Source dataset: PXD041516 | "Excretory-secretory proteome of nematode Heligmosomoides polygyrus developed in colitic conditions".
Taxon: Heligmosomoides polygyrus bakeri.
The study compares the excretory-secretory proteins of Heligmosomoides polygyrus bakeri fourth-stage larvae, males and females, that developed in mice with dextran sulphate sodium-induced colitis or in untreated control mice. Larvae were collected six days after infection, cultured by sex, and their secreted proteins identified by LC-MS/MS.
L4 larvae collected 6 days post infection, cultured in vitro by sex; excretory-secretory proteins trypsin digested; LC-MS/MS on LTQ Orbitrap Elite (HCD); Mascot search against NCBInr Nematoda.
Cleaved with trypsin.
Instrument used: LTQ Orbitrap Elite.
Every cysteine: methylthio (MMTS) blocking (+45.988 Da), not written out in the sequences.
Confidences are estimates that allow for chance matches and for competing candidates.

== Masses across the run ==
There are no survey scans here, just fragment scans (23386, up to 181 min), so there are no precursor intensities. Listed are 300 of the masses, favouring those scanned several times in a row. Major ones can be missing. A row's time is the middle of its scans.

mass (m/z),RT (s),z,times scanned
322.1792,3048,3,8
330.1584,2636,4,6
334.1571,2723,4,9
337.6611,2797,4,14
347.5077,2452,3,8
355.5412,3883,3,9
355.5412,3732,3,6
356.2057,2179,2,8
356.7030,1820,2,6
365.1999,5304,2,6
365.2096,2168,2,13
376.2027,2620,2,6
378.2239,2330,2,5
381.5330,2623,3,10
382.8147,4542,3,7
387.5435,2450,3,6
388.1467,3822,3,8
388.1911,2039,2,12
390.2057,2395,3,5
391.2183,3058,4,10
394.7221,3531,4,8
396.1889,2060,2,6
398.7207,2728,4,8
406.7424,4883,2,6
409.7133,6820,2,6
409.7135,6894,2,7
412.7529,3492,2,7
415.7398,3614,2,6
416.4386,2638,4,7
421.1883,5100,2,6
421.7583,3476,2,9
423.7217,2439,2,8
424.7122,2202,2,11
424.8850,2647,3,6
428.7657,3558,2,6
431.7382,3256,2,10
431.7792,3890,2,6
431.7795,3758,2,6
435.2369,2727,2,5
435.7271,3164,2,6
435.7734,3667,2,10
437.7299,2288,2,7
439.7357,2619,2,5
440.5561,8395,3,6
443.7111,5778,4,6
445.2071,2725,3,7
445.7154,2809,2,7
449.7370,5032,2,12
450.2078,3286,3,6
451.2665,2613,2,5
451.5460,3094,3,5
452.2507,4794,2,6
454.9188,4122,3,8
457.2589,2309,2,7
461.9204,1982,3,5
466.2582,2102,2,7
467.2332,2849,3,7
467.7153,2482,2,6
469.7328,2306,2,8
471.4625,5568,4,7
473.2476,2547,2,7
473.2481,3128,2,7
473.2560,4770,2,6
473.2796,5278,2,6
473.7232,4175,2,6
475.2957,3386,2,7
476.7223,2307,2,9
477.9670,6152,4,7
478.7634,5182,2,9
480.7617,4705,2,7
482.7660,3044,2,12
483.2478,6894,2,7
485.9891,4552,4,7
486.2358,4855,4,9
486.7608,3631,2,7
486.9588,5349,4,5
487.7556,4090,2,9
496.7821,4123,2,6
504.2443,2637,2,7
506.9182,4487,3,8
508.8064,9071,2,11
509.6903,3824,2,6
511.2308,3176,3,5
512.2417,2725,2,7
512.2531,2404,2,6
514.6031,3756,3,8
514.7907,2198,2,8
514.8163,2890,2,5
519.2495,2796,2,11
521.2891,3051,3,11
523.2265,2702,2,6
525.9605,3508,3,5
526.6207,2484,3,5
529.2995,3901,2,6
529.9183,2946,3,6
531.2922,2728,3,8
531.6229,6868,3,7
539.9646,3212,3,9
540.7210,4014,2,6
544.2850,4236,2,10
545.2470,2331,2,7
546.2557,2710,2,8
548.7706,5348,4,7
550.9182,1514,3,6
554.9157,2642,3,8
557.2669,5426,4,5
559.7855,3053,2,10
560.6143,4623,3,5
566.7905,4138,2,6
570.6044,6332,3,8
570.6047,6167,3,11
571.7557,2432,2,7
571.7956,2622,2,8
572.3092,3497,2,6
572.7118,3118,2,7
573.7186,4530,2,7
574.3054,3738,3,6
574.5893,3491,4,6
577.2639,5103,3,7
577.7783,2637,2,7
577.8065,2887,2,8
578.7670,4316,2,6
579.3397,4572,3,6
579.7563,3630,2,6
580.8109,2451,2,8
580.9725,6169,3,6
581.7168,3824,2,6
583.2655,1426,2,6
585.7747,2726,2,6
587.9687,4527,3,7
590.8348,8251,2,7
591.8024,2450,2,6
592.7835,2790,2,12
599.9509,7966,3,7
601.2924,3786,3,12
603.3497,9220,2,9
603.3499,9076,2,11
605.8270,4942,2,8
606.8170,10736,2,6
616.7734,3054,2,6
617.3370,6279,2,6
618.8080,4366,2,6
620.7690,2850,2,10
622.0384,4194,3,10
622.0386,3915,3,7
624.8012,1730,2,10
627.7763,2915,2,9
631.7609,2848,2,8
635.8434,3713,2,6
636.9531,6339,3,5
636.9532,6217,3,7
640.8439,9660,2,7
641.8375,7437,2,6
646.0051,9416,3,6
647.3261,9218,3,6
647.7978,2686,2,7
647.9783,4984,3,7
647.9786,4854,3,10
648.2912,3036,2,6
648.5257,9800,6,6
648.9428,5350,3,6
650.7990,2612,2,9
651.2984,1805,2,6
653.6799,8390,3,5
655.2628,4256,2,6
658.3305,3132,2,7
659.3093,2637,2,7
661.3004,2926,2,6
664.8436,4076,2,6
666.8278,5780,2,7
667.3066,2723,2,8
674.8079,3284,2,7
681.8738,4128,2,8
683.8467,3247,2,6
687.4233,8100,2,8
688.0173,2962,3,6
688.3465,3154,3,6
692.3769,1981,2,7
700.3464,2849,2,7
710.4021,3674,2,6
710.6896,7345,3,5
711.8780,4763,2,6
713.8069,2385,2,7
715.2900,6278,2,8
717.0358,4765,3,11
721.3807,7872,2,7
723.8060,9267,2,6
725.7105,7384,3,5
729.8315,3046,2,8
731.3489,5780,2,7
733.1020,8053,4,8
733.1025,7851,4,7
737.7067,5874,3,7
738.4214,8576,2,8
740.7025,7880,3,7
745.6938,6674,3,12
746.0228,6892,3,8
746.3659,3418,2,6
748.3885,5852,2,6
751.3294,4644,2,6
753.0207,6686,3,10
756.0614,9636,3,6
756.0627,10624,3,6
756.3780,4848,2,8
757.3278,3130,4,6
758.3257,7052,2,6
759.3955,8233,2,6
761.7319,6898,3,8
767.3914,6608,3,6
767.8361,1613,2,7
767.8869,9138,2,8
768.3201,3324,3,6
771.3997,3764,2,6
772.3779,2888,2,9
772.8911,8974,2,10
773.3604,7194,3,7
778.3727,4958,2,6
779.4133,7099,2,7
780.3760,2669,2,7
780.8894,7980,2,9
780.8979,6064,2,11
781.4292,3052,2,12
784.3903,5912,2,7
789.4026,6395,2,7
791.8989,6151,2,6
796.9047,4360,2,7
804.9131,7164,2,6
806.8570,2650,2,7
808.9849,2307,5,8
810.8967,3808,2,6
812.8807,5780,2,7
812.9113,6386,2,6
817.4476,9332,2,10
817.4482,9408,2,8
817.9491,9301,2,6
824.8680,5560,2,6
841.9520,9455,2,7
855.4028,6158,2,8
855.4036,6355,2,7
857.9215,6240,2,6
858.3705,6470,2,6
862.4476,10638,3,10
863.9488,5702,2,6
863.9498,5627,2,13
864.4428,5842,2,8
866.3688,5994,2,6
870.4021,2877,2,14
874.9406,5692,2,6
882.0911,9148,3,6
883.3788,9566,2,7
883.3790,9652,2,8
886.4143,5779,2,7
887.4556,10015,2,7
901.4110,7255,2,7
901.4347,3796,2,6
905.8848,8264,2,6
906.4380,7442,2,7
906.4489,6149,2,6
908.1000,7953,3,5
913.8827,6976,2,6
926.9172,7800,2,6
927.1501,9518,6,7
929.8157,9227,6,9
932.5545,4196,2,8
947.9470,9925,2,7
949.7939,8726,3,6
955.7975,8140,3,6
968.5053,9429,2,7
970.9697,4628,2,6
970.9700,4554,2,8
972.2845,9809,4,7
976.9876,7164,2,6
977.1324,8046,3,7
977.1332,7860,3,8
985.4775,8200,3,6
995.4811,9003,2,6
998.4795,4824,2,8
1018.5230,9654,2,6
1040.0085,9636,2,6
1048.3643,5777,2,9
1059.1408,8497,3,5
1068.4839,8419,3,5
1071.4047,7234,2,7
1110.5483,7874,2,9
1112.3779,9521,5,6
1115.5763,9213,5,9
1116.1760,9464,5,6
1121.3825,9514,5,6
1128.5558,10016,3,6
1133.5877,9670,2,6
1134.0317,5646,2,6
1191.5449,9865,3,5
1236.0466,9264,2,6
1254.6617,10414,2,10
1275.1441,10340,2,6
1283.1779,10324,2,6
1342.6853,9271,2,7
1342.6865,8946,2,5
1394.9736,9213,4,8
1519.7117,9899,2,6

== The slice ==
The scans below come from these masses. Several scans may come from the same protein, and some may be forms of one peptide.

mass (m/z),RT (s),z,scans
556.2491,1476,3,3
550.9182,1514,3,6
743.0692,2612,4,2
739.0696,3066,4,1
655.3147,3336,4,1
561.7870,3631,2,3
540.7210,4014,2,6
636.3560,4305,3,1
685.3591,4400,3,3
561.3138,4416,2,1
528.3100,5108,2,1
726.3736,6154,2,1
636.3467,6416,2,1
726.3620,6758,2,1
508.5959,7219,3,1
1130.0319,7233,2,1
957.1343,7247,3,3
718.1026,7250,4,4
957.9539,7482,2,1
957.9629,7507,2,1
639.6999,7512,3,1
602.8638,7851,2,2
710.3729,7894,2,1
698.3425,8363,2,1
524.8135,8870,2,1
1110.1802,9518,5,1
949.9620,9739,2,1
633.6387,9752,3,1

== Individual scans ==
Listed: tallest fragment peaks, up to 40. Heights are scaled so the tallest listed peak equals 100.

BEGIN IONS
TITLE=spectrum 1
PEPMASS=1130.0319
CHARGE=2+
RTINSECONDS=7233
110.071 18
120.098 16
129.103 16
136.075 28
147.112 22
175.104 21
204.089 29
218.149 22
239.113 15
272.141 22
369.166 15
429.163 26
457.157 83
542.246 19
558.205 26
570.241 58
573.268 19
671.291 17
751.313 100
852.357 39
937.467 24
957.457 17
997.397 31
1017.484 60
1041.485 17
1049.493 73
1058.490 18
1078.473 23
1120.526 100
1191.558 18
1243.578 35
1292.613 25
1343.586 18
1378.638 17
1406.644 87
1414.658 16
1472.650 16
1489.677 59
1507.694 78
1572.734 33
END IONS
Rank 1: no confident match

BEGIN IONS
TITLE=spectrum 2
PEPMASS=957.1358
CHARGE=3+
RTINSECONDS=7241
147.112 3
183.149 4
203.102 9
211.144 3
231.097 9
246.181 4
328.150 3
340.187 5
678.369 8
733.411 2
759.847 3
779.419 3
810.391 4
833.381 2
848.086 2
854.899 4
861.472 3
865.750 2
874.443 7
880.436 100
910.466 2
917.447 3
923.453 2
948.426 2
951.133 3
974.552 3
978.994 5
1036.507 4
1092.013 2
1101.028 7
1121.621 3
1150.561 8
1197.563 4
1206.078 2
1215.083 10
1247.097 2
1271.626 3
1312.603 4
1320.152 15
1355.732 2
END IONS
Rank 1: TEPIEVEDHFDTTPHFIQSLSAEVK
Conf.: very high
Annotation:
880.436,y23^3
1320.152,y23^2
1215.083,y21^2
231.097,b2
203.102,a2
678.369,y12^2
1150.561,y20^2
1101.028,y19^2
340.187,int EPI
978.994,y17^2
246.181,y2
183.149,int PI-28
1036.507,y18^2
1312.603,b23^2
779.419,y14^2
974.552,y9
1271.626,y22^2
1121.621,y10
211.144,int PI
951.133,p-18^3
861.472,y8
328.150,b3
147.112,y1
948.426,b16^2
1355.732,y12
923.453,y24^3
1206.078,y21-18^2
910.466,y16^2
848.086,y22^3
733.411,y7

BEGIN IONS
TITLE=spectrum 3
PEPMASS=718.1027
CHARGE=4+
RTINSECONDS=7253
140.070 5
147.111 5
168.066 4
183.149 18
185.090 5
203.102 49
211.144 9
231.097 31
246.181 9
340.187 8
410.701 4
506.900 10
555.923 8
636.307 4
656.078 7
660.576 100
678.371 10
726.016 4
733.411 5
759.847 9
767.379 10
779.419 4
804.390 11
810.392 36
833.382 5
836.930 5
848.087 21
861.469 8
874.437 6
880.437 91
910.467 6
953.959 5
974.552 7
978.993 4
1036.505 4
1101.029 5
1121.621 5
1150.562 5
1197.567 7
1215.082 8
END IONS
Same neutral mass as scan 2, at another charge and at about the same time. The peaks in common include scan 2's y16^2, y17^2, y18^2, y19^2, y20^2, y21^2, y22^3 and y23^3.
Rank 1: TEPIEVEDHFDTTPHFIQSLSAEVK
Conf.: very high
Annotation:
660.576,y23^4
880.437,y23^3
203.102,a2
810.392,y21^3
231.097,b2
848.087,y22^3
183.149,int PI-28
678.371,y12^2
767.379,y20^3
246.181,y2
211.144,int PI
861.469,y8
1215.082,y21^2
340.187,int EPI
974.552,y9
910.467,y16^2
1101.029,y19^2
836.930,y15^2
1121.621,y10
147.111,y1
733.411,y7
1150.562,y20^2
779.419,y14^2
978.993,y17^2
1036.505,y18^2

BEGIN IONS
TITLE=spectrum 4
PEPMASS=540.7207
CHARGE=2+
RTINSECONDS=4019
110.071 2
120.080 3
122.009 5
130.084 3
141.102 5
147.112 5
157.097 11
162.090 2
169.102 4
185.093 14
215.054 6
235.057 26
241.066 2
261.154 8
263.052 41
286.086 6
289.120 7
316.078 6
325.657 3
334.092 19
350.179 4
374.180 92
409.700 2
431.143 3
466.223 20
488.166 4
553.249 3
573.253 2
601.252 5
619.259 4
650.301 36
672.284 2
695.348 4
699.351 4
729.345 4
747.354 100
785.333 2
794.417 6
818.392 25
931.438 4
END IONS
Rank 1: CP[Oxidation]APPSGCIK
Conf.: high
Annotation:
747.354,y7
374.180,y7^2
263.052,b2
650.301,y6
235.057,a2
818.392,y8
466.223,y4
334.092,b3
185.093,int P[Oxidation]A
157.097,int P[Oxidation]A-28
316.078,b3-18
147.112,y1
601.252,int PPSGCI
122.009,a1
931.438,y9
488.166,int PPSGC
729.345,y7-18
325.657,y6^2
553.249,y5
431.143,b4
130.084,y1-17
409.700,y8^2

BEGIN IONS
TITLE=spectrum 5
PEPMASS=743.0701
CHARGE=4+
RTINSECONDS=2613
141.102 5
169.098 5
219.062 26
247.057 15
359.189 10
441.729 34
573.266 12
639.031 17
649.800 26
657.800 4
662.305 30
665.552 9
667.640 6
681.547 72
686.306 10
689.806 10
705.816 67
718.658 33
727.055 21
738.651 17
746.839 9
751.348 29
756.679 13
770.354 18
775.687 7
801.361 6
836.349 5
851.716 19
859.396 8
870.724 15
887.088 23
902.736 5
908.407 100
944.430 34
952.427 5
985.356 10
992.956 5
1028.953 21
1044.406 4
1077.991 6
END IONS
Rank 1: CPP[Oxidation]GPM[Oxidation]GPP[Oxidation]GPP[Oxidation]GPQGHP[Oxidation]GMDGRP[Oxidation]GGP[Oxidation]GPR
Conf.: very low
Next best: CPP[Oxidation]GP[Oxidation]MGPP[Oxidation]GPP[Oxidation]GPQGHP[Oxidation]GMDGRP[Oxidation]GGP[Oxidation]GPR [very low]; CPP[Oxidation]GPMGP[Oxidation]P[Oxidation]GPP[Oxidation]GPQGHP[Oxidation]GMDGRP[Oxidation]GGP[Oxidation]GPR [very low]
The peaks do not settle the modification site.
Annotation for the first candidate:
908.407,y28^3
705.816,y29^4
944.430,y19^2
441.729,y9^2
662.305,y20^3
751.348,y23^3
219.062,a2
649.800,y13^2
851.716,y26^3
770.354,y24^3
247.057,b2
870.724,y27^3
573.266,y17^3
985.356,b10
746.839,y15^2
859.396,y17^2
1077.991,y22^2
992.956,y20^2
1044.406,b21^2

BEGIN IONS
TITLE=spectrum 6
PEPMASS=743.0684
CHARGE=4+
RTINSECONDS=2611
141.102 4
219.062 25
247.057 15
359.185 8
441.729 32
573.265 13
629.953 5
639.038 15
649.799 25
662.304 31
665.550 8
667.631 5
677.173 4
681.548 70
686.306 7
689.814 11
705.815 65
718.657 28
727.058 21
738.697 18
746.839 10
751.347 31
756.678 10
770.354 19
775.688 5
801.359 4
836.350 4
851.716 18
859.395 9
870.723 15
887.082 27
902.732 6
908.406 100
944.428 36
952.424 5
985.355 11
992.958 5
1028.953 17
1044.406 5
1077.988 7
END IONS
Rank 1: CPP[Oxidation]GPM[Oxidation]GPP[Oxidation]GPP[Oxidation]GPQGHP[Oxidation]GMDGRP[Oxidation]GGP[Oxidation]GPR
Conf.: very low
Next best: CPP[Oxidation]GP[Oxidation]MGPP[Oxidation]GPP[Oxidation]GPQGHP[Oxidation]GMDGRP[Oxidation]GGP[Oxidation]GPR [very low]; CPP[Oxidation]GPMGP[Oxidation]P[Oxidation]GPP[Oxidation]GPQGHP[Oxidation]GMDGRP[Oxidation]GGP[Oxidation]GPR [very low]
The peaks do not settle the modification site.
Annotation for the first candidate:
908.406,y28^3
705.815,y29^4
944.428,y19^2
441.729,y9^2
751.347,y23^3
662.304,y20^3
219.062,a2
649.799,y13^2
770.354,y24^3
851.716,y26^3
870.723,y27^3
247.057,b2
573.265,y17^3
985.355,b10
746.839,y15^2
859.395,y17^2
1077.988,y22^2
629.953,y19^3
992.958,y20^2
1044.406,b21^2

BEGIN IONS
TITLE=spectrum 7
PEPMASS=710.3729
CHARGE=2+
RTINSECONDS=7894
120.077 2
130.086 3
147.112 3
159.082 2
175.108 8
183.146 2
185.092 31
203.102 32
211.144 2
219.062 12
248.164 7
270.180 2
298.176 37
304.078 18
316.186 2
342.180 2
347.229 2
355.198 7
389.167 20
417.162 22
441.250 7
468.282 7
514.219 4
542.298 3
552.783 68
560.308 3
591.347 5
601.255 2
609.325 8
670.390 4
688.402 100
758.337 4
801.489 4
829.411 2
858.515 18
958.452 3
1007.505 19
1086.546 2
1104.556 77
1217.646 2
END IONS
Rank 1: TTIPCGLPPFVTK
Conf.: very high
Annotation:
688.402,y6
1104.556,y10
552.783,y10^2
298.176,b3-18
203.102,b2
185.092,b2-18
417.162,int IPCG
1007.505,y9
304.078,int PCG
858.515,y8
175.108,a2
609.325,y11^2
248.164,y2
441.250,int PPFV
591.347,y5
514.219,int PCGLP
801.489,y7
670.390,y6-18
542.298,int PPFVT
130.086,y1-17
147.112,y1
342.180,int PPF
316.186,b3
1217.646,y11
347.229,y3
601.255,b6-18
211.144,int IP
1086.546,y10-18

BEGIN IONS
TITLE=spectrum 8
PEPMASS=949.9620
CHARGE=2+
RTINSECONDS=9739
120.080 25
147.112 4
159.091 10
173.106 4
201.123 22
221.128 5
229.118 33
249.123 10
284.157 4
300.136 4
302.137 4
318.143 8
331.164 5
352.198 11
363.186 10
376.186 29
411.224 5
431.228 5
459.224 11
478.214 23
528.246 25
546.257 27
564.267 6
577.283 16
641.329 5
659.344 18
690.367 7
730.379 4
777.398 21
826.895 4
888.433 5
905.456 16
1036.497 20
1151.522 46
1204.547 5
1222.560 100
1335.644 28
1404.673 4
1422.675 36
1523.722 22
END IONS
Rank 1: DLFTSIADMQSLVDSEK
Conf.: high
Annotation:
1222.560,y11
1151.522,y10
1422.675,y13
229.118,b2
376.186,b3
1335.644,y12
546.257,b5-18
120.080,imm. F
478.214,y4
1523.722,y14
201.123,a2
777.398,y7
1036.497,y9
659.344,b6-18
905.456,y8
577.283,y5
459.224,b4-18
363.186,y3
249.123,int FT
690.367,y6
564.267,b5
221.128,int FT-28
888.433,y8-17
1204.547,y11-18
1404.673,b13-17
826.895,y15-18^2
147.112,y1
730.379,b7-18

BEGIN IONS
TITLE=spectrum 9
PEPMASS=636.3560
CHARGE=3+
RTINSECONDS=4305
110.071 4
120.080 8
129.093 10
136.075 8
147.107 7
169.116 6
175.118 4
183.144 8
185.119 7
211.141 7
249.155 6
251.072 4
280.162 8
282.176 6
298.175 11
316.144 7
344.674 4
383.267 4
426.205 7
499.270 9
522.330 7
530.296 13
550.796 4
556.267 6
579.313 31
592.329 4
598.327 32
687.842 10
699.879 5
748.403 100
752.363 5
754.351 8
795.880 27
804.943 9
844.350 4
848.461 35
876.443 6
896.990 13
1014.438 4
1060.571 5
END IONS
Rank 1: LPSLPASERPASVQAVQR as its M+1 isotope
Conf.: high
Annotation:
748.403,y14^2
848.461,y16^2
598.327,y17^3
896.990,y17^2
298.175,b3
804.943,y15^2
280.162,b3-18
211.141,b2
699.879,y13^2
175.118,y1

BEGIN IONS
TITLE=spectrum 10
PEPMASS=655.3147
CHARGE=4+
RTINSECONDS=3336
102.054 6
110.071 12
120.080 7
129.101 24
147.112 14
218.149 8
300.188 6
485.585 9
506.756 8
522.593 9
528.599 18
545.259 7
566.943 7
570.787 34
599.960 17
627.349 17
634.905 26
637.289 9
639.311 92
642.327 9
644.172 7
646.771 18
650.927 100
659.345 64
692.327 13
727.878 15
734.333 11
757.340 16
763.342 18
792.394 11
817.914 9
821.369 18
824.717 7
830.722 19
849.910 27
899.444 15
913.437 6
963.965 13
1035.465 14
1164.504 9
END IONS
Rank 1: KGEETFEVDEHPRPATTM[Oxidation]ESLAK
Conf.: very high
Annotation:
639.311,p-64^4
659.345,y12^2
849.910,y15^2
129.101,y1-18
830.722,y22^3
528.599,y14^3
821.369,b7
763.342,b20^3
599.960,y16^3
627.349,y12-64^2
899.444,y16^2
727.878,y13^2
147.112,y1
1035.465,b9
963.965,y17^2
692.327,b6
110.071,imm. H
734.333,b19^3
792.394,y14^2
1164.504,b10
485.585,y13^3
817.914,y15-64^2
218.149,y2
120.080,imm. F
824.717,b22^3
545.259,b5
566.943,y15^3
102.054,imm. E

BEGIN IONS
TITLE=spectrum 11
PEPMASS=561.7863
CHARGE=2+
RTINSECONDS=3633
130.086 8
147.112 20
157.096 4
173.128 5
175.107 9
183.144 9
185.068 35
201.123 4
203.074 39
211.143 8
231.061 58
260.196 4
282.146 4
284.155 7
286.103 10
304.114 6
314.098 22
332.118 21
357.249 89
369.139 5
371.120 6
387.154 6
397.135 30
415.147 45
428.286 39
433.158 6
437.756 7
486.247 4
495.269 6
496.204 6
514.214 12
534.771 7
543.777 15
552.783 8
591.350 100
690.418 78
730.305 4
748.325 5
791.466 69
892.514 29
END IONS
Rank 1: DDTTVYAPIK
Conf.: very high
Annotation:
591.350,y5
357.249,y3
690.418,y6
791.466,y7
231.061,b2
415.147,b4-18
428.286,y4
892.514,y8
314.098,b3-18
147.112,y1
514.214,b5-18
130.086,y1-17
211.143,int PI
552.783,p-18^2
437.756,y8-18^2
304.114,a3
495.269,y9-18^2
433.158,b4
173.128,int TV-28
260.196,y2
201.123,int TV

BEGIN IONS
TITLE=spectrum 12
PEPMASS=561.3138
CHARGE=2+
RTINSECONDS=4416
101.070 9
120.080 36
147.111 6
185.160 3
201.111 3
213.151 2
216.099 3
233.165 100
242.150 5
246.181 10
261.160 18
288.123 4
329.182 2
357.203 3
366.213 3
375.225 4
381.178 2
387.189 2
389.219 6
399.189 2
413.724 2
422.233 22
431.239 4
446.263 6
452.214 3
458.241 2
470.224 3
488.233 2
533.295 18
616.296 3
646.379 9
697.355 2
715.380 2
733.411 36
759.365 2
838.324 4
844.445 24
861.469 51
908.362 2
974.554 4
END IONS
Relative to scan 3, this peptide measures about 1747.77 Da lighter. Recurring here: scan 3's y1, y2, y7, y8 and y9.
Rank 1: FIQSLSAEVK
Conf.: very high
Annotation:
233.165,a2
861.469,y8
120.080,imm. F
733.411,y7
844.445,y8-17
422.233,y8-18^2
261.160,b2
533.295,y5
246.181,y2
101.070,imm. Q
646.379,y6
446.263,y4
147.111,y1
389.219,b3
242.150,int IQ
375.225,y3
431.239,y8^2
974.554,y9
216.099,int QS
329.182,int IQS
458.241,b4-18
387.189,int SAEV

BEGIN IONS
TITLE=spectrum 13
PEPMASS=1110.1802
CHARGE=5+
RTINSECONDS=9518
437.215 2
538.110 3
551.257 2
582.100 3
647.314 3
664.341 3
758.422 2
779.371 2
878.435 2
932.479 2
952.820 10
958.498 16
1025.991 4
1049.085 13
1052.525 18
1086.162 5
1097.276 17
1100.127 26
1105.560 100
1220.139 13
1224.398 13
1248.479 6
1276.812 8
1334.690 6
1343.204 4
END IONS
Rank 1: no reliable match

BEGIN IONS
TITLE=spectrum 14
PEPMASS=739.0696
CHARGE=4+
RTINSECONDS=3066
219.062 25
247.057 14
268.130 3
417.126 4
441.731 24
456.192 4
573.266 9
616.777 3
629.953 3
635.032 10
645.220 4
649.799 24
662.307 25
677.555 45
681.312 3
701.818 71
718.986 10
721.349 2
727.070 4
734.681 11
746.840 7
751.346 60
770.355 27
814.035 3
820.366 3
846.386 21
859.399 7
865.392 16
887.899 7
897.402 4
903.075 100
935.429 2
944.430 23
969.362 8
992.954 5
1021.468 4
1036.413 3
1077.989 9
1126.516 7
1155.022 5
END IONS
Rank 1: CPP[Oxidation]GPMGPP[Oxidation]GPP[Oxidation]GPQGHP[Oxidation]GMDGRP[Oxidation]GGP[Oxidation]GPR
Conf.: low
Next best: CPP[Oxidation]GPMGPP[Oxidation]GPP[Oxidation]GPQGHPGM[Oxidation]DGRP[Oxidation]GGP[Oxidation]GPR [very low]
The peaks do not settle the modification site.
Annotation for the first candidate:
903.075,y28^3
701.818,y29^4
751.346,y23^3
677.555,y28^4
770.355,y24^3
219.062,a2
662.307,y20^3
649.799,y13^2
441.731,y9^2
944.430,y19^2
846.386,y26^3
865.392,y27^3
247.057,b2
1077.989,y22^2
573.266,y17^3
969.362,b10
746.840,y15^2
887.899,y18^2
859.399,y17^2
1126.516,y23^2
1155.022,y24^2
992.954,y20^2
417.126,b4
645.220,b6
1021.468,y21^2
456.192,int P[Oxidation]GPMG
681.312,y21^3
814.035,y25^3
268.130,int PP[Oxidation]G
629.953,y19^3
1036.413,b21^2
935.429,y29^3

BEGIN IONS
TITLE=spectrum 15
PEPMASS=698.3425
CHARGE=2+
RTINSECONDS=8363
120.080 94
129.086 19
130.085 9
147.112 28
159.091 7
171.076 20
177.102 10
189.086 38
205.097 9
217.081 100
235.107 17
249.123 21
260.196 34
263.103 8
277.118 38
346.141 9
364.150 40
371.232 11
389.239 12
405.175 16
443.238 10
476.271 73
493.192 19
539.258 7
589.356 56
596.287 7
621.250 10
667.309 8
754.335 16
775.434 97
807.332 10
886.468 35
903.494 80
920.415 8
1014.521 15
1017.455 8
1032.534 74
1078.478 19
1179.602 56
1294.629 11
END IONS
Rank 1: TDFEQWLSEIK
Conf.: very high
Annotation:
217.081,b2
775.434,y6
120.080,imm. F
903.494,y7
1032.534,y8
476.271,y4
589.356,y5
1179.602,y9
364.150,b3
189.086,a2
277.118,int FE
886.468,y7-17
260.196,y2
147.112,y1
249.123,int FE-28
493.192,b4
235.107,int DF-28
405.175,int FEQ
1014.521,y8-18
389.239,y3
371.232,y3-18
1294.629,y10
807.332,b6
621.250,b5
130.085,y1-17
346.141,b3-18
920.415,b7
263.103,int DF
159.091,imm. W

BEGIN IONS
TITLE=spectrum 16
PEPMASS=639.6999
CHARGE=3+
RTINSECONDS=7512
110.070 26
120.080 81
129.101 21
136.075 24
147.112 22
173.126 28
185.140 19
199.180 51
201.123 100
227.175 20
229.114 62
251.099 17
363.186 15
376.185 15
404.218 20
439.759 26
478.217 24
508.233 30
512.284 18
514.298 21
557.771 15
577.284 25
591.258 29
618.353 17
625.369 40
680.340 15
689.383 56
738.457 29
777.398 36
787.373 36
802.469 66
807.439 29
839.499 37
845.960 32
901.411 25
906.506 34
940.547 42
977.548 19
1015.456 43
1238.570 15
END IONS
Rank 1: LIDLHTNVATTLLDHIK
Conf.: very high
Annotation:
199.180,a2
940.547,y8
625.369,y5
839.499,y7
906.506,b8
845.960,y15^2
807.439,b7
738.457,y6
110.070,imm. H
147.112,y1
129.101,y1-18
404.218,b7^2
227.175,b2
977.548,b9
512.284,y4

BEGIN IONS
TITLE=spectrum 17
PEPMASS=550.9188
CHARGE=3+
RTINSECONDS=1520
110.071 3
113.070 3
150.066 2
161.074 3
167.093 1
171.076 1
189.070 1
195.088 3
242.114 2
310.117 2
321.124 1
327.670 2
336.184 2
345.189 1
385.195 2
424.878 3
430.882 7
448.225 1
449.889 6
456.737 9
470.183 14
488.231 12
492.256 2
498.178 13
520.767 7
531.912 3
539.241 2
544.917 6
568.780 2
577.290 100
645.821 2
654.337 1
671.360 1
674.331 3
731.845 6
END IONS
Rank 1: GMDGHP[Oxidation]GAP[Oxidation]GAP[Oxidation]GRP[Oxidation]GR
Conf.: moderate
Annotation:
577.290,y12^2
470.183,a5
498.178,b5
488.231,y15^3
456.737,y9^2
520.767,y11^2
544.917,p-18^3
731.845,y15^2
449.889,y14^3
110.071,imm. H
161.074,a2
195.088,int GH
531.912,y16^3
674.331,y14^2
310.117,int DGH
568.780,y12-17^2
327.670,y6-17^2
492.256,y10^2
336.184,y6^2
242.114,int P[Oxidation]GA
645.821,y13^2
448.225,y9-17^2
189.070,b2
654.337,y6-17
345.189,y3
167.093,int GH-28
171.076,int P[Oxidation]G
671.360,y6

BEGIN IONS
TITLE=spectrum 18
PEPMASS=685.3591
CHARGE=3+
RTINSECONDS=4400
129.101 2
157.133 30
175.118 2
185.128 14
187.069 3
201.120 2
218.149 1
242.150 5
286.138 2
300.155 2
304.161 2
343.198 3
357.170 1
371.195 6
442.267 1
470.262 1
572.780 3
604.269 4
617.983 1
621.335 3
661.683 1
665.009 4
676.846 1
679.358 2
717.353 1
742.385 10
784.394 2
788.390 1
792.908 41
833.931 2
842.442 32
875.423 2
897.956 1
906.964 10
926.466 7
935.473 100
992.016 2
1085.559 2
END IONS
Rank 1: ALGEVTNQRPISALGNEER
Conf.: very high
Annotation:
935.473,y17^2
792.908,y14^2
842.442,y15^2
157.133,a2
185.128,b2
742.385,y13^2
906.964,y16^2
926.466,y17-18^2
371.195,b4
242.150,b3
604.269,y5
187.069,int GE
621.335,y11^2
343.198,a4
1085.559,y10
875.423,y8
300.155,int LGE
784.394,y14-17^2
286.138,int GEV
992.016,y18^2
304.161,y2
175.118,y1
679.358,p-18^3
833.931,y15-17^2
717.353,y6
661.683,y18^3
442.267,a5
470.262,b5
676.846,y12-17^2
788.390,y7
897.956,y16-18^2

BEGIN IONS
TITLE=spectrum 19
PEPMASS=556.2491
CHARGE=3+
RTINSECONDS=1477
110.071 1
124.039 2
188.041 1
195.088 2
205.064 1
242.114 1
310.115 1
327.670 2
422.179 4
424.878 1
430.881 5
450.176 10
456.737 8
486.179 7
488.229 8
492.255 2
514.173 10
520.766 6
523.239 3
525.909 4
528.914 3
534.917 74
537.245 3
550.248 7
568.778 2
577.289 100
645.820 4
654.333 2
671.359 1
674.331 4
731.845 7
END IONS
Rank 1: GM[Oxidation]DGHP[Oxidation]GAP[Oxidation]GAP[Oxidation]GRP[Oxidation]GR
Conf.: moderate
Annotation:
577.289,y12^2
534.917,p-64^3
514.173,b5
450.176,b5-64
456.737,y9^2
488.229,y15^3
550.248,p-18^3
731.845,y15^2
486.179,a5
520.766,y11^2
674.331,y14^2
645.820,y13^2
537.245,y16^3
327.670,y6-17^2
568.778,y12-17^2
492.255,y10^2
195.088,int GH
654.333,y6-17
110.071,imm. H
205.064,b2
242.114,int P[Oxidation]GA
671.359,y6
310.115,int DGH

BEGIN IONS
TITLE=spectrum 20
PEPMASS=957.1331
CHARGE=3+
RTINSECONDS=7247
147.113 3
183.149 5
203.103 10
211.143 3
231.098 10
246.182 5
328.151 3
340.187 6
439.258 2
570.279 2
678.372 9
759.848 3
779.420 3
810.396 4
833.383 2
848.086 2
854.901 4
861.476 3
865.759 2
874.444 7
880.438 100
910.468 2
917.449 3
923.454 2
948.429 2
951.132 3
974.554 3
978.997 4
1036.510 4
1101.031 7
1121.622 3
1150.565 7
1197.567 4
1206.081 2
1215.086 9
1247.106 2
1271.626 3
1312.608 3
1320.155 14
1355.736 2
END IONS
The same neutral mass as scan 3, at another charge and at about the same time. Recurring here: that scan's y16^2, y17^2, y18^2, y19^2, y20^2, y21^2, y22^3 and y23^3.
Rank 1: TEPIEVEDHFDTTPHFIQSLSAEVK
Conf.: very high
Annotation:
880.438,y23^3
1320.155,y23^2
231.098,b2
203.103,a2
1215.086,y21^2
678.372,y12^2
1150.565,y20^2
1101.031,y19^2
340.187,int EPI
183.149,int PI-28
246.182,y2
978.997,y17^2
1036.510,y18^2
211.143,int PI
1312.608,b23^2
974.554,y9
779.420,y14^2
951.132,p-18^3
1271.626,y22^2
1121.622,y10
147.113,y1
328.151,b3
861.476,y8
1206.081,y21-18^2
923.454,y24^3
948.429,b16^2
1355.736,y12
910.468,y16^2
848.086,y22^3
439.258,int PIEV
570.279,b5

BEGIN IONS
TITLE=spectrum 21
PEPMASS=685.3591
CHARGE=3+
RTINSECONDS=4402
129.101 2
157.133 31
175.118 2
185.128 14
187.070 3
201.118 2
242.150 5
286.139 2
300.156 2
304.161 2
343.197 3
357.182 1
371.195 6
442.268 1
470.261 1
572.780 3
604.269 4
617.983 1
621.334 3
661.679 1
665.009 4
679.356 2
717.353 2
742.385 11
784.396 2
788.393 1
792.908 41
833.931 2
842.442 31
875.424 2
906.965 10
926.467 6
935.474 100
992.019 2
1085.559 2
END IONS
The same precursor as scan 18 and at about the same time. Recurring here: scan 18's y11^2, y13^2, y14^2, y15^2, y16^2, y17^2, y18^2 and y18^3.
Rank 1: ALGEVTNQRPISALGNEER
Conf.: very high
Annotation:
935.474,y17^2
792.908,y14^2
842.442,y15^2
157.133,a2
185.128,b2
742.385,y13^2
906.965,y16^2
926.467,y17-18^2
371.195,b4
242.150,b3
604.269,y5
187.070,int GE
621.334,y11^2
343.197,a4
875.424,y8
286.139,int GEV
1085.559,y10
300.156,int LGE
992.019,y18^2
304.161,y2
784.396,y14-17^2
679.356,p-18^3
175.118,y1
717.353,y6
833.931,y15-17^2
442.268,a5
661.679,y18^3
470.261,b5
788.393,y7

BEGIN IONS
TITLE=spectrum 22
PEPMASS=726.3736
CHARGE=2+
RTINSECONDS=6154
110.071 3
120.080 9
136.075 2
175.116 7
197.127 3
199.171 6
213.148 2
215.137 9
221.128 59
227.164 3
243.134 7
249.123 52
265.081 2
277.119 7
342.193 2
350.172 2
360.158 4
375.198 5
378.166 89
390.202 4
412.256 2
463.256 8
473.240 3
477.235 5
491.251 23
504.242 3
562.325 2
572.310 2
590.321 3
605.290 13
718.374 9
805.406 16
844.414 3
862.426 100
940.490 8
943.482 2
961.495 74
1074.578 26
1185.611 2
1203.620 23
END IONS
Rank 1: TFEIVGSLTEAER
Conf.: very high
Annotation:
862.426,y8
378.166,b3
961.495,y9
221.128,a2
249.123,b2
1074.578,y10
1203.620,y11
491.251,b4
805.406,y7
605.290,y5
215.137,int LT
718.374,y6
120.080,imm. F
463.256,a4
277.119,int FE
243.134,int EI
175.116,y1
375.198,y3
390.202,int FEI
360.158,b3-18
473.240,b4-18
844.414,y8-18
504.242,y4
590.321,b5
197.127,int LT-18
350.172,a3
572.310,b5-18
943.482,y9-18
562.325,a5
1185.611,y11-18

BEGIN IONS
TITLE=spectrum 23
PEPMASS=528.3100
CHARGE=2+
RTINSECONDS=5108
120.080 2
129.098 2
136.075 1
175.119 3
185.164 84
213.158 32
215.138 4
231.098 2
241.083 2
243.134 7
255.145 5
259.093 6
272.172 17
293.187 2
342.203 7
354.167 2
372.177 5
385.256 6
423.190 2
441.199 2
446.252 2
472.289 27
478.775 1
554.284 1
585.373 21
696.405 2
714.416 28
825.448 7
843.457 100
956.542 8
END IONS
Rank 1: VIEELSIPR
Conf.: very high
Annotation:
843.457,y7
185.164,a2
213.158,b2
714.416,y6
472.289,y4
585.373,y5
272.172,y2
956.542,y8
825.448,y7-18
342.203,b3
243.134,int IE
385.256,y3
259.093,int EE
372.177,int IEE
255.145,y2-17
215.138,int IE-28
175.119,y1
231.098,int EE-28
241.083,int EE-18
354.167,int IEE-18
696.405,y6-18
293.187,y5^2
478.775,y8^2

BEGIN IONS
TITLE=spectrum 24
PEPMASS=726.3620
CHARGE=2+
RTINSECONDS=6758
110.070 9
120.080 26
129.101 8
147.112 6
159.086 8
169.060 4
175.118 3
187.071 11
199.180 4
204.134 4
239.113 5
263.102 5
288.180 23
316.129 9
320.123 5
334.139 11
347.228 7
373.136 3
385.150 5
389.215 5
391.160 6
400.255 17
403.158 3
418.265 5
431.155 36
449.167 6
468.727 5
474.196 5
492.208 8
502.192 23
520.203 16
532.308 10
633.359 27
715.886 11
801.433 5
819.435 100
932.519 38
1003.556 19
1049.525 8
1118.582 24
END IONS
Rank 1: EGFDAIWTNASLK
Conf.: very high
Annotation:
819.435,y7
932.519,y8
431.155,b4-18
633.359,y6
120.080,imm. F
1118.582,y10
502.192,b5-18
1003.556,y9
400.255,y4-18
520.203,b5
187.071,b2
334.139,b3
532.308,y5
316.129,b3-18
129.101,y1-18
492.208,a5
347.228,y3
449.167,b4
391.160,int GFDA
147.112,y1
320.123,int GFD
418.265,y4
263.102,int FD
169.060,b2-18

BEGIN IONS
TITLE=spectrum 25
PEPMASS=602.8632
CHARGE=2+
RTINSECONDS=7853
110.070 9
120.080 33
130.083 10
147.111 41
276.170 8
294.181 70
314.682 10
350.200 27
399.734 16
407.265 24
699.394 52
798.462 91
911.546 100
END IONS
Rank 1: RFNPLAVLFK
Conf.: very high
Annotation:
911.546,b8
798.462,b7
294.181,y2
699.394,b6
147.111,y1
120.080,imm. F
350.200,b6^2
407.265,y3
399.734,b7^2
314.682,b5^2
276.170,y2-18

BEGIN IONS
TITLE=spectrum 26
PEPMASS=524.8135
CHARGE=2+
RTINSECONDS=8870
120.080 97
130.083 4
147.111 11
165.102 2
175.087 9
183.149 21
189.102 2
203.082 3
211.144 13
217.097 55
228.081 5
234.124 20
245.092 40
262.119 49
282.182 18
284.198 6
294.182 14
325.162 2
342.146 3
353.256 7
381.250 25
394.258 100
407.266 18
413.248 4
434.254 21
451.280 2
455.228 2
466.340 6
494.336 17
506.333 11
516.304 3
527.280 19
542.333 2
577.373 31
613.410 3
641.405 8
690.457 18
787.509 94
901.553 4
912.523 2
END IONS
Against scan 25, this peptide measures about 156.10 Da lighter. The peaks in common include that scan's y1, y2 and y3.
Rank 1: FNPLAVLFK
Conf.: very high
Annotation:
394.258,y7^2
120.080,imm. F
787.509,y7
262.119,b2
245.092,b2-17
577.373,y5
381.250,int PLAV
183.149,int PL-28
234.124,a2
690.457,y6
282.182,int PLA
407.266,y3
494.336,int PLAVL
294.182,y2
211.144,int PL
506.333,y4
147.111,y1
641.405,int PLAVLF
284.198,int LAV
901.553,y8
516.304,p-17^2
342.146,b3-17
455.228,b4-17
451.280,y8^2

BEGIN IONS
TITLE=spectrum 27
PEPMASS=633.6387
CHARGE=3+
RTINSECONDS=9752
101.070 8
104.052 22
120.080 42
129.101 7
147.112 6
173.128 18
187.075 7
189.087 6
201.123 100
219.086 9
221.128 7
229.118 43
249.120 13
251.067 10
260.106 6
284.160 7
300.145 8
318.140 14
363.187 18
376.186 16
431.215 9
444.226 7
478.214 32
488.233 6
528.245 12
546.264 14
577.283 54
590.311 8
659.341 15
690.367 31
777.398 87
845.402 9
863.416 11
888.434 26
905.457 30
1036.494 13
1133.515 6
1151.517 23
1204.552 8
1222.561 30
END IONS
Same neutral mass as scan 8, at another charge and at about the same time. The peaks in common include scan 8's y4, y5, y6, y7, y8, y9, y10 and y11.
Rank 1: DLFTSIADMQSLVDSEK
Conf.: very high
Annotation:
201.123,a2
777.398,y7
577.283,y5
229.118,b2
120.080,imm. F
478.214,y4
690.367,y6
1222.561,y11
905.457,y8
888.434,y8-17
1151.517,y10
104.052,imm. M
363.187,y3
376.186,b3
659.341,b6-18
1036.494,y9
863.416,b8
845.402,b8-18
1204.552,y11-18
101.070,imm. Q
444.226,y8-18^2
129.101,y1-18
260.106,int MQ
1133.515,y10-18
147.112,y1
189.087,int TS

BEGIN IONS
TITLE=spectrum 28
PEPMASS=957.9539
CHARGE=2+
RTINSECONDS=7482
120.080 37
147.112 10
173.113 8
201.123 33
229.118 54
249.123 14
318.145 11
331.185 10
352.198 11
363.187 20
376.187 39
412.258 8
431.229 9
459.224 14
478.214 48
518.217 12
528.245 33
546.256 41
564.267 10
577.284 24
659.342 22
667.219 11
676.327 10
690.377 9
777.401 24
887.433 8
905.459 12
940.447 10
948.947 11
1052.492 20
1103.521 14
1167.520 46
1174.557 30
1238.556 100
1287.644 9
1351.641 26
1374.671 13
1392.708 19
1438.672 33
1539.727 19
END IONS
Relative to scan 8, the neutral mass is about 15.98 Da heavier. The peaks in common include scan 8's b3, b5, y1, y3, y4, y5, y7 and y8. Moved by the same mass: scan 8's y9 to 1052.492, y10 to 1167.520, y11 to 1238.556, y12 to 1351.641, y13 to 1438.672.
Rank 1: DLFTSIADM[Oxidation]QSLVDSEK
Conf.: very high
Annotation:
1238.556,y11
229.118,b2
478.214,y4
1167.520,y10
546.256,b5-18
376.187,b3
120.080,imm. F
201.123,a2
1438.672,y13
1174.557,y11-64
1351.641,y12
577.284,y5
777.401,y7
659.342,b6-18
1052.492,y9
363.187,y3
1539.727,y14
459.224,b4-18
249.123,int FT
1103.521,y10-64
1374.671,y13-64
905.459,y8
948.947,p-18^2
147.112,y1
676.327,y12^2
564.267,b5
1287.644,y12-64

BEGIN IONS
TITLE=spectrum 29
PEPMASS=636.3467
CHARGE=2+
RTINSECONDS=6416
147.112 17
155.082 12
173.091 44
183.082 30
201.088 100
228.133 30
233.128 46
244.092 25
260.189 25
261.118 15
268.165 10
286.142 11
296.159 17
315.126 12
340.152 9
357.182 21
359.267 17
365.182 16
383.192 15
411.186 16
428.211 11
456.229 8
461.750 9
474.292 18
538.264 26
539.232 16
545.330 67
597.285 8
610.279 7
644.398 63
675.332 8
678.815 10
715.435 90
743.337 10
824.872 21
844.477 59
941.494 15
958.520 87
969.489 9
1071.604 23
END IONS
Rank 1: EALNEAVADVLK
Conf.: very high
Annotation:
201.088,b2
715.435,y7
958.520,y9
545.330,y5
644.398,y6
844.477,y8
173.091,a2
228.133,int LN
244.092,int NE
1071.604,y10
474.292,y4
359.267,y3
147.112,y1
296.159,b3-18
411.186,b4-17
941.494,y9-17
428.211,b4
286.142,int VAD
610.279,b6-18

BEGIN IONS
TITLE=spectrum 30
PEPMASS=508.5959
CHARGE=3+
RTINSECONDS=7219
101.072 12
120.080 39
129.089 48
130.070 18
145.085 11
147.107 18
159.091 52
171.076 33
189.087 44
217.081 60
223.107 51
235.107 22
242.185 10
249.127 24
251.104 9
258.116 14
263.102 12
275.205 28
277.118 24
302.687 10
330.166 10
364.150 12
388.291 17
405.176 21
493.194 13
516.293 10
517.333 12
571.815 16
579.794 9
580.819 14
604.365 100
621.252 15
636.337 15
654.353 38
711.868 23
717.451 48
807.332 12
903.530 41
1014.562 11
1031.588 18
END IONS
Compared with scan 15, this peptide measures about 128.10 Da heavier. The peaks in common include scan 15's b2, b3, b4, b5 and b6. Moved by the same mass: scan 15's y1 to 275.205 (y2 here), y2 to 388.291 (y3 here), y3 to 517.333 (y4 here), y4 to 604.365 (y5 here), y5 to 717.451 (y6 here).
Rank 1: TDFEQWLSEIKK
Conf.: very high
Annotation:
604.365,y5
217.081,b2
159.091,imm. W
717.451,y6
189.087,a2
903.530,y7
120.080,imm. F
654.353,y10^2
275.205,y2
277.118,int FE
711.868,y11^2
235.107,int DF-28
405.176,int FEQ
1031.588,y8
388.291,y3
571.815,y9-18^2
621.252,b5
580.819,y9^2
493.194,b4
263.102,int DF
517.333,y4
364.150,b3
807.332,b6
101.072,imm. Q
1014.562,y8-17
242.185,int IK
302.687,y5^2
516.293,y8^2
330.166,int LSE

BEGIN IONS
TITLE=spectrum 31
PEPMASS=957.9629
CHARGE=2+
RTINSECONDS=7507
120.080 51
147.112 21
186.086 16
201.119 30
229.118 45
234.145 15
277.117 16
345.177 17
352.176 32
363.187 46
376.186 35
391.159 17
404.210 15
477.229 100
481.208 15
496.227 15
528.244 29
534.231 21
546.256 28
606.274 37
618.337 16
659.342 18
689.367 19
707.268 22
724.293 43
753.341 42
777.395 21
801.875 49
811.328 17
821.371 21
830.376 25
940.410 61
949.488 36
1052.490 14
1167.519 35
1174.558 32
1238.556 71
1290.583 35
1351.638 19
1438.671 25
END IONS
Same precursor as scan 28 and at about the same time. The peaks in common include that scan's y1, y3, y7, y9, y10, y11, y12 and y13.
Rank 1: DLFTSIADM[Oxidation]QSLVDSEK
Conf.: high
Annotation:
477.229,b4
1238.556,y11
120.080,imm. F
363.187,y3
229.118,b2
1167.519,y10
376.186,b3
1174.558,y11-64
546.256,b5-18
1438.671,y13
147.112,y1
777.395,y7
1351.638,y12
659.342,b6-18
345.177,y3-18
1052.490,y9

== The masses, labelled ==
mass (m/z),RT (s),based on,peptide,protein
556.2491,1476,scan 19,GM[Oxidation]DGHP[Oxidation]GAP[Oxidation]GAP[Oxidation]GRP[Oxidation]GR (uncertain),"Col_cuticle_N domain-containing protein (A0A183FQ99), if the peptide is right"
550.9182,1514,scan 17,GMDGHP[Oxidation]GAP[Oxidation]GAP[Oxidation]GRP[Oxidation]GR (uncertain),"Col_cuticle_N domain-containing protein (A0A183FQ99), if the peptide is right"
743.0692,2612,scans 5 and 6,CPP[Oxidation]GPM[Oxidation]GPP[Oxidation]GPP[Oxidation]GPQGHP[Oxidation]GMDGRP[Oxidation]GGP[Oxidation]GPR (only a guess),"Col_cuticle_N domain-containing protein (A0A183FQ99), if the peptide is right"
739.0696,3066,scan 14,CPP[Oxidation]GPMGPP[Oxidation]GPP[Oxidation]GPQGHP[Oxidation]GMDGRP[Oxidation]GGP[Oxidation]GPR (uncertain),"Col_cuticle_N domain-containing protein (A0A183FQ99), if the peptide is right"
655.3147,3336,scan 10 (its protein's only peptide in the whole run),KGEETFEVDEHPRPATTM[Oxidation]ESLAK,"3-ketoacyl-CoA thiolase, mitochondrial (A0A183G223) (rests on one peptide)"
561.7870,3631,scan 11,DDTTVYAPIK,Col_cuticle_N domain-containing protein (A0A183FQ99)
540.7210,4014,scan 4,CP[Oxidation]APPSGCIK,Col_cuticle_N domain-containing protein (A0A183FQ99)
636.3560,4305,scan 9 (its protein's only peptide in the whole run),LPSLPASERPASVQAVQR as its M+1 isotope,V-SNARE domain-containing protein (A0A183GQG3) (rests on one peptide)
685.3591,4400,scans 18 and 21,ALGEVTNQRPISALGNEER,procollagen-proline 4-dioxygenase (A0A183FU85)
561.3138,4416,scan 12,FIQSLSAEVK,DUF148 domain-containing protein (A0A183FXJ2)
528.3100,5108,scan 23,VIEELSIPR,procollagen-proline 4-dioxygenase (A0A183FU85)
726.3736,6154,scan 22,TFEIVGSLTEAER,DUF148 domain-containing protein (A0A183FXJ2)
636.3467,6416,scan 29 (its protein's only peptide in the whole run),EALNEAVADVLK,Ribosomal protein (A0A183FTC7) (rests on one peptide)
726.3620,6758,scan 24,EGFDAIWTNASLK,DUF148 domain-containing protein (A0A183FXJ2)
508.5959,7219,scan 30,TDFEQWLSEIKK,DUF148 domain-containing protein (A0A183FXJ2)
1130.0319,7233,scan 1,unknown,-
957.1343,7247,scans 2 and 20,TEPIEVEDHFDTTPHFIQSLSAEVK,DUF148 domain-containing protein (A0A183FXJ2)
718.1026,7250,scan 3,TEPIEVEDHFDTTPHFIQSLSAEVK,DUF148 domain-containing protein (A0A183FXJ2)
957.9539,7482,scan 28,DLFTSIADM[Oxidation]QSLVDSEK,procollagen-proline 4-dioxygenase (A0A183FU85)
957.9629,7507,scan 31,DLFTSIADM[Oxidation]QSLVDSEK,procollagen-proline 4-dioxygenase (A0A183FU85)
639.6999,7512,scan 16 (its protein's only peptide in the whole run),LIDLHTNVATTLLDHIK,Sec1 family domain-containing protein 1 (A0A183G2X9) (rests on one peptide)
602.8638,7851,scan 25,RFNPLAVLFK,procollagen-proline 4-dioxygenase (A0A183FU85)
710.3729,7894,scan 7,TTIPCGLPPFVTK,DUF148 domain-containing protein (A0A183FXJ2)
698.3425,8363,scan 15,TDFEQWLSEIK,DUF148 domain-containing protein (A0A183FXJ2)
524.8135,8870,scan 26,FNPLAVLFK,procollagen-proline 4-dioxygenase (A0A183FU85)
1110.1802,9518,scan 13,unknown,-
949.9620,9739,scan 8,DLFTSIADMQSLVDSEK,procollagen-proline 4-dioxygenase (A0A183FU85)
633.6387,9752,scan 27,DLFTSIADMQSLVDSEK,procollagen-proline 4-dioxygenase (A0A183FU85)

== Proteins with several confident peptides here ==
- Scans 2, 3, 7, 12, 15, 20, 22, 24 and 30: 7 peptides of DUF148 domain-containing protein (HPBE_LOCUS13276, A0A183FXJ2). These scans cover residues 21-33, 62-74, 82-119 and 141-152 of its 201 residues.
- Scans 4 and 11: 2 peptides of Col_cuticle_N domain-containing protein (HPBE_LOCUS9890, A0A183FQ99). These scans cover residues 143-162 of its 310 residues. Scans 5, 6, 14, 17 and 19 may belong here too.
- Scans 8, 18, 21, 23, 25, 26, 27, 28 and 31: 5 peptides of procollagen-proline 4-dioxygenase (HPBE_LOCUS11723, A0A183FU85). These scans cover residues 18-34, 235-253, 304-313 and 323-331 of its 503 residues.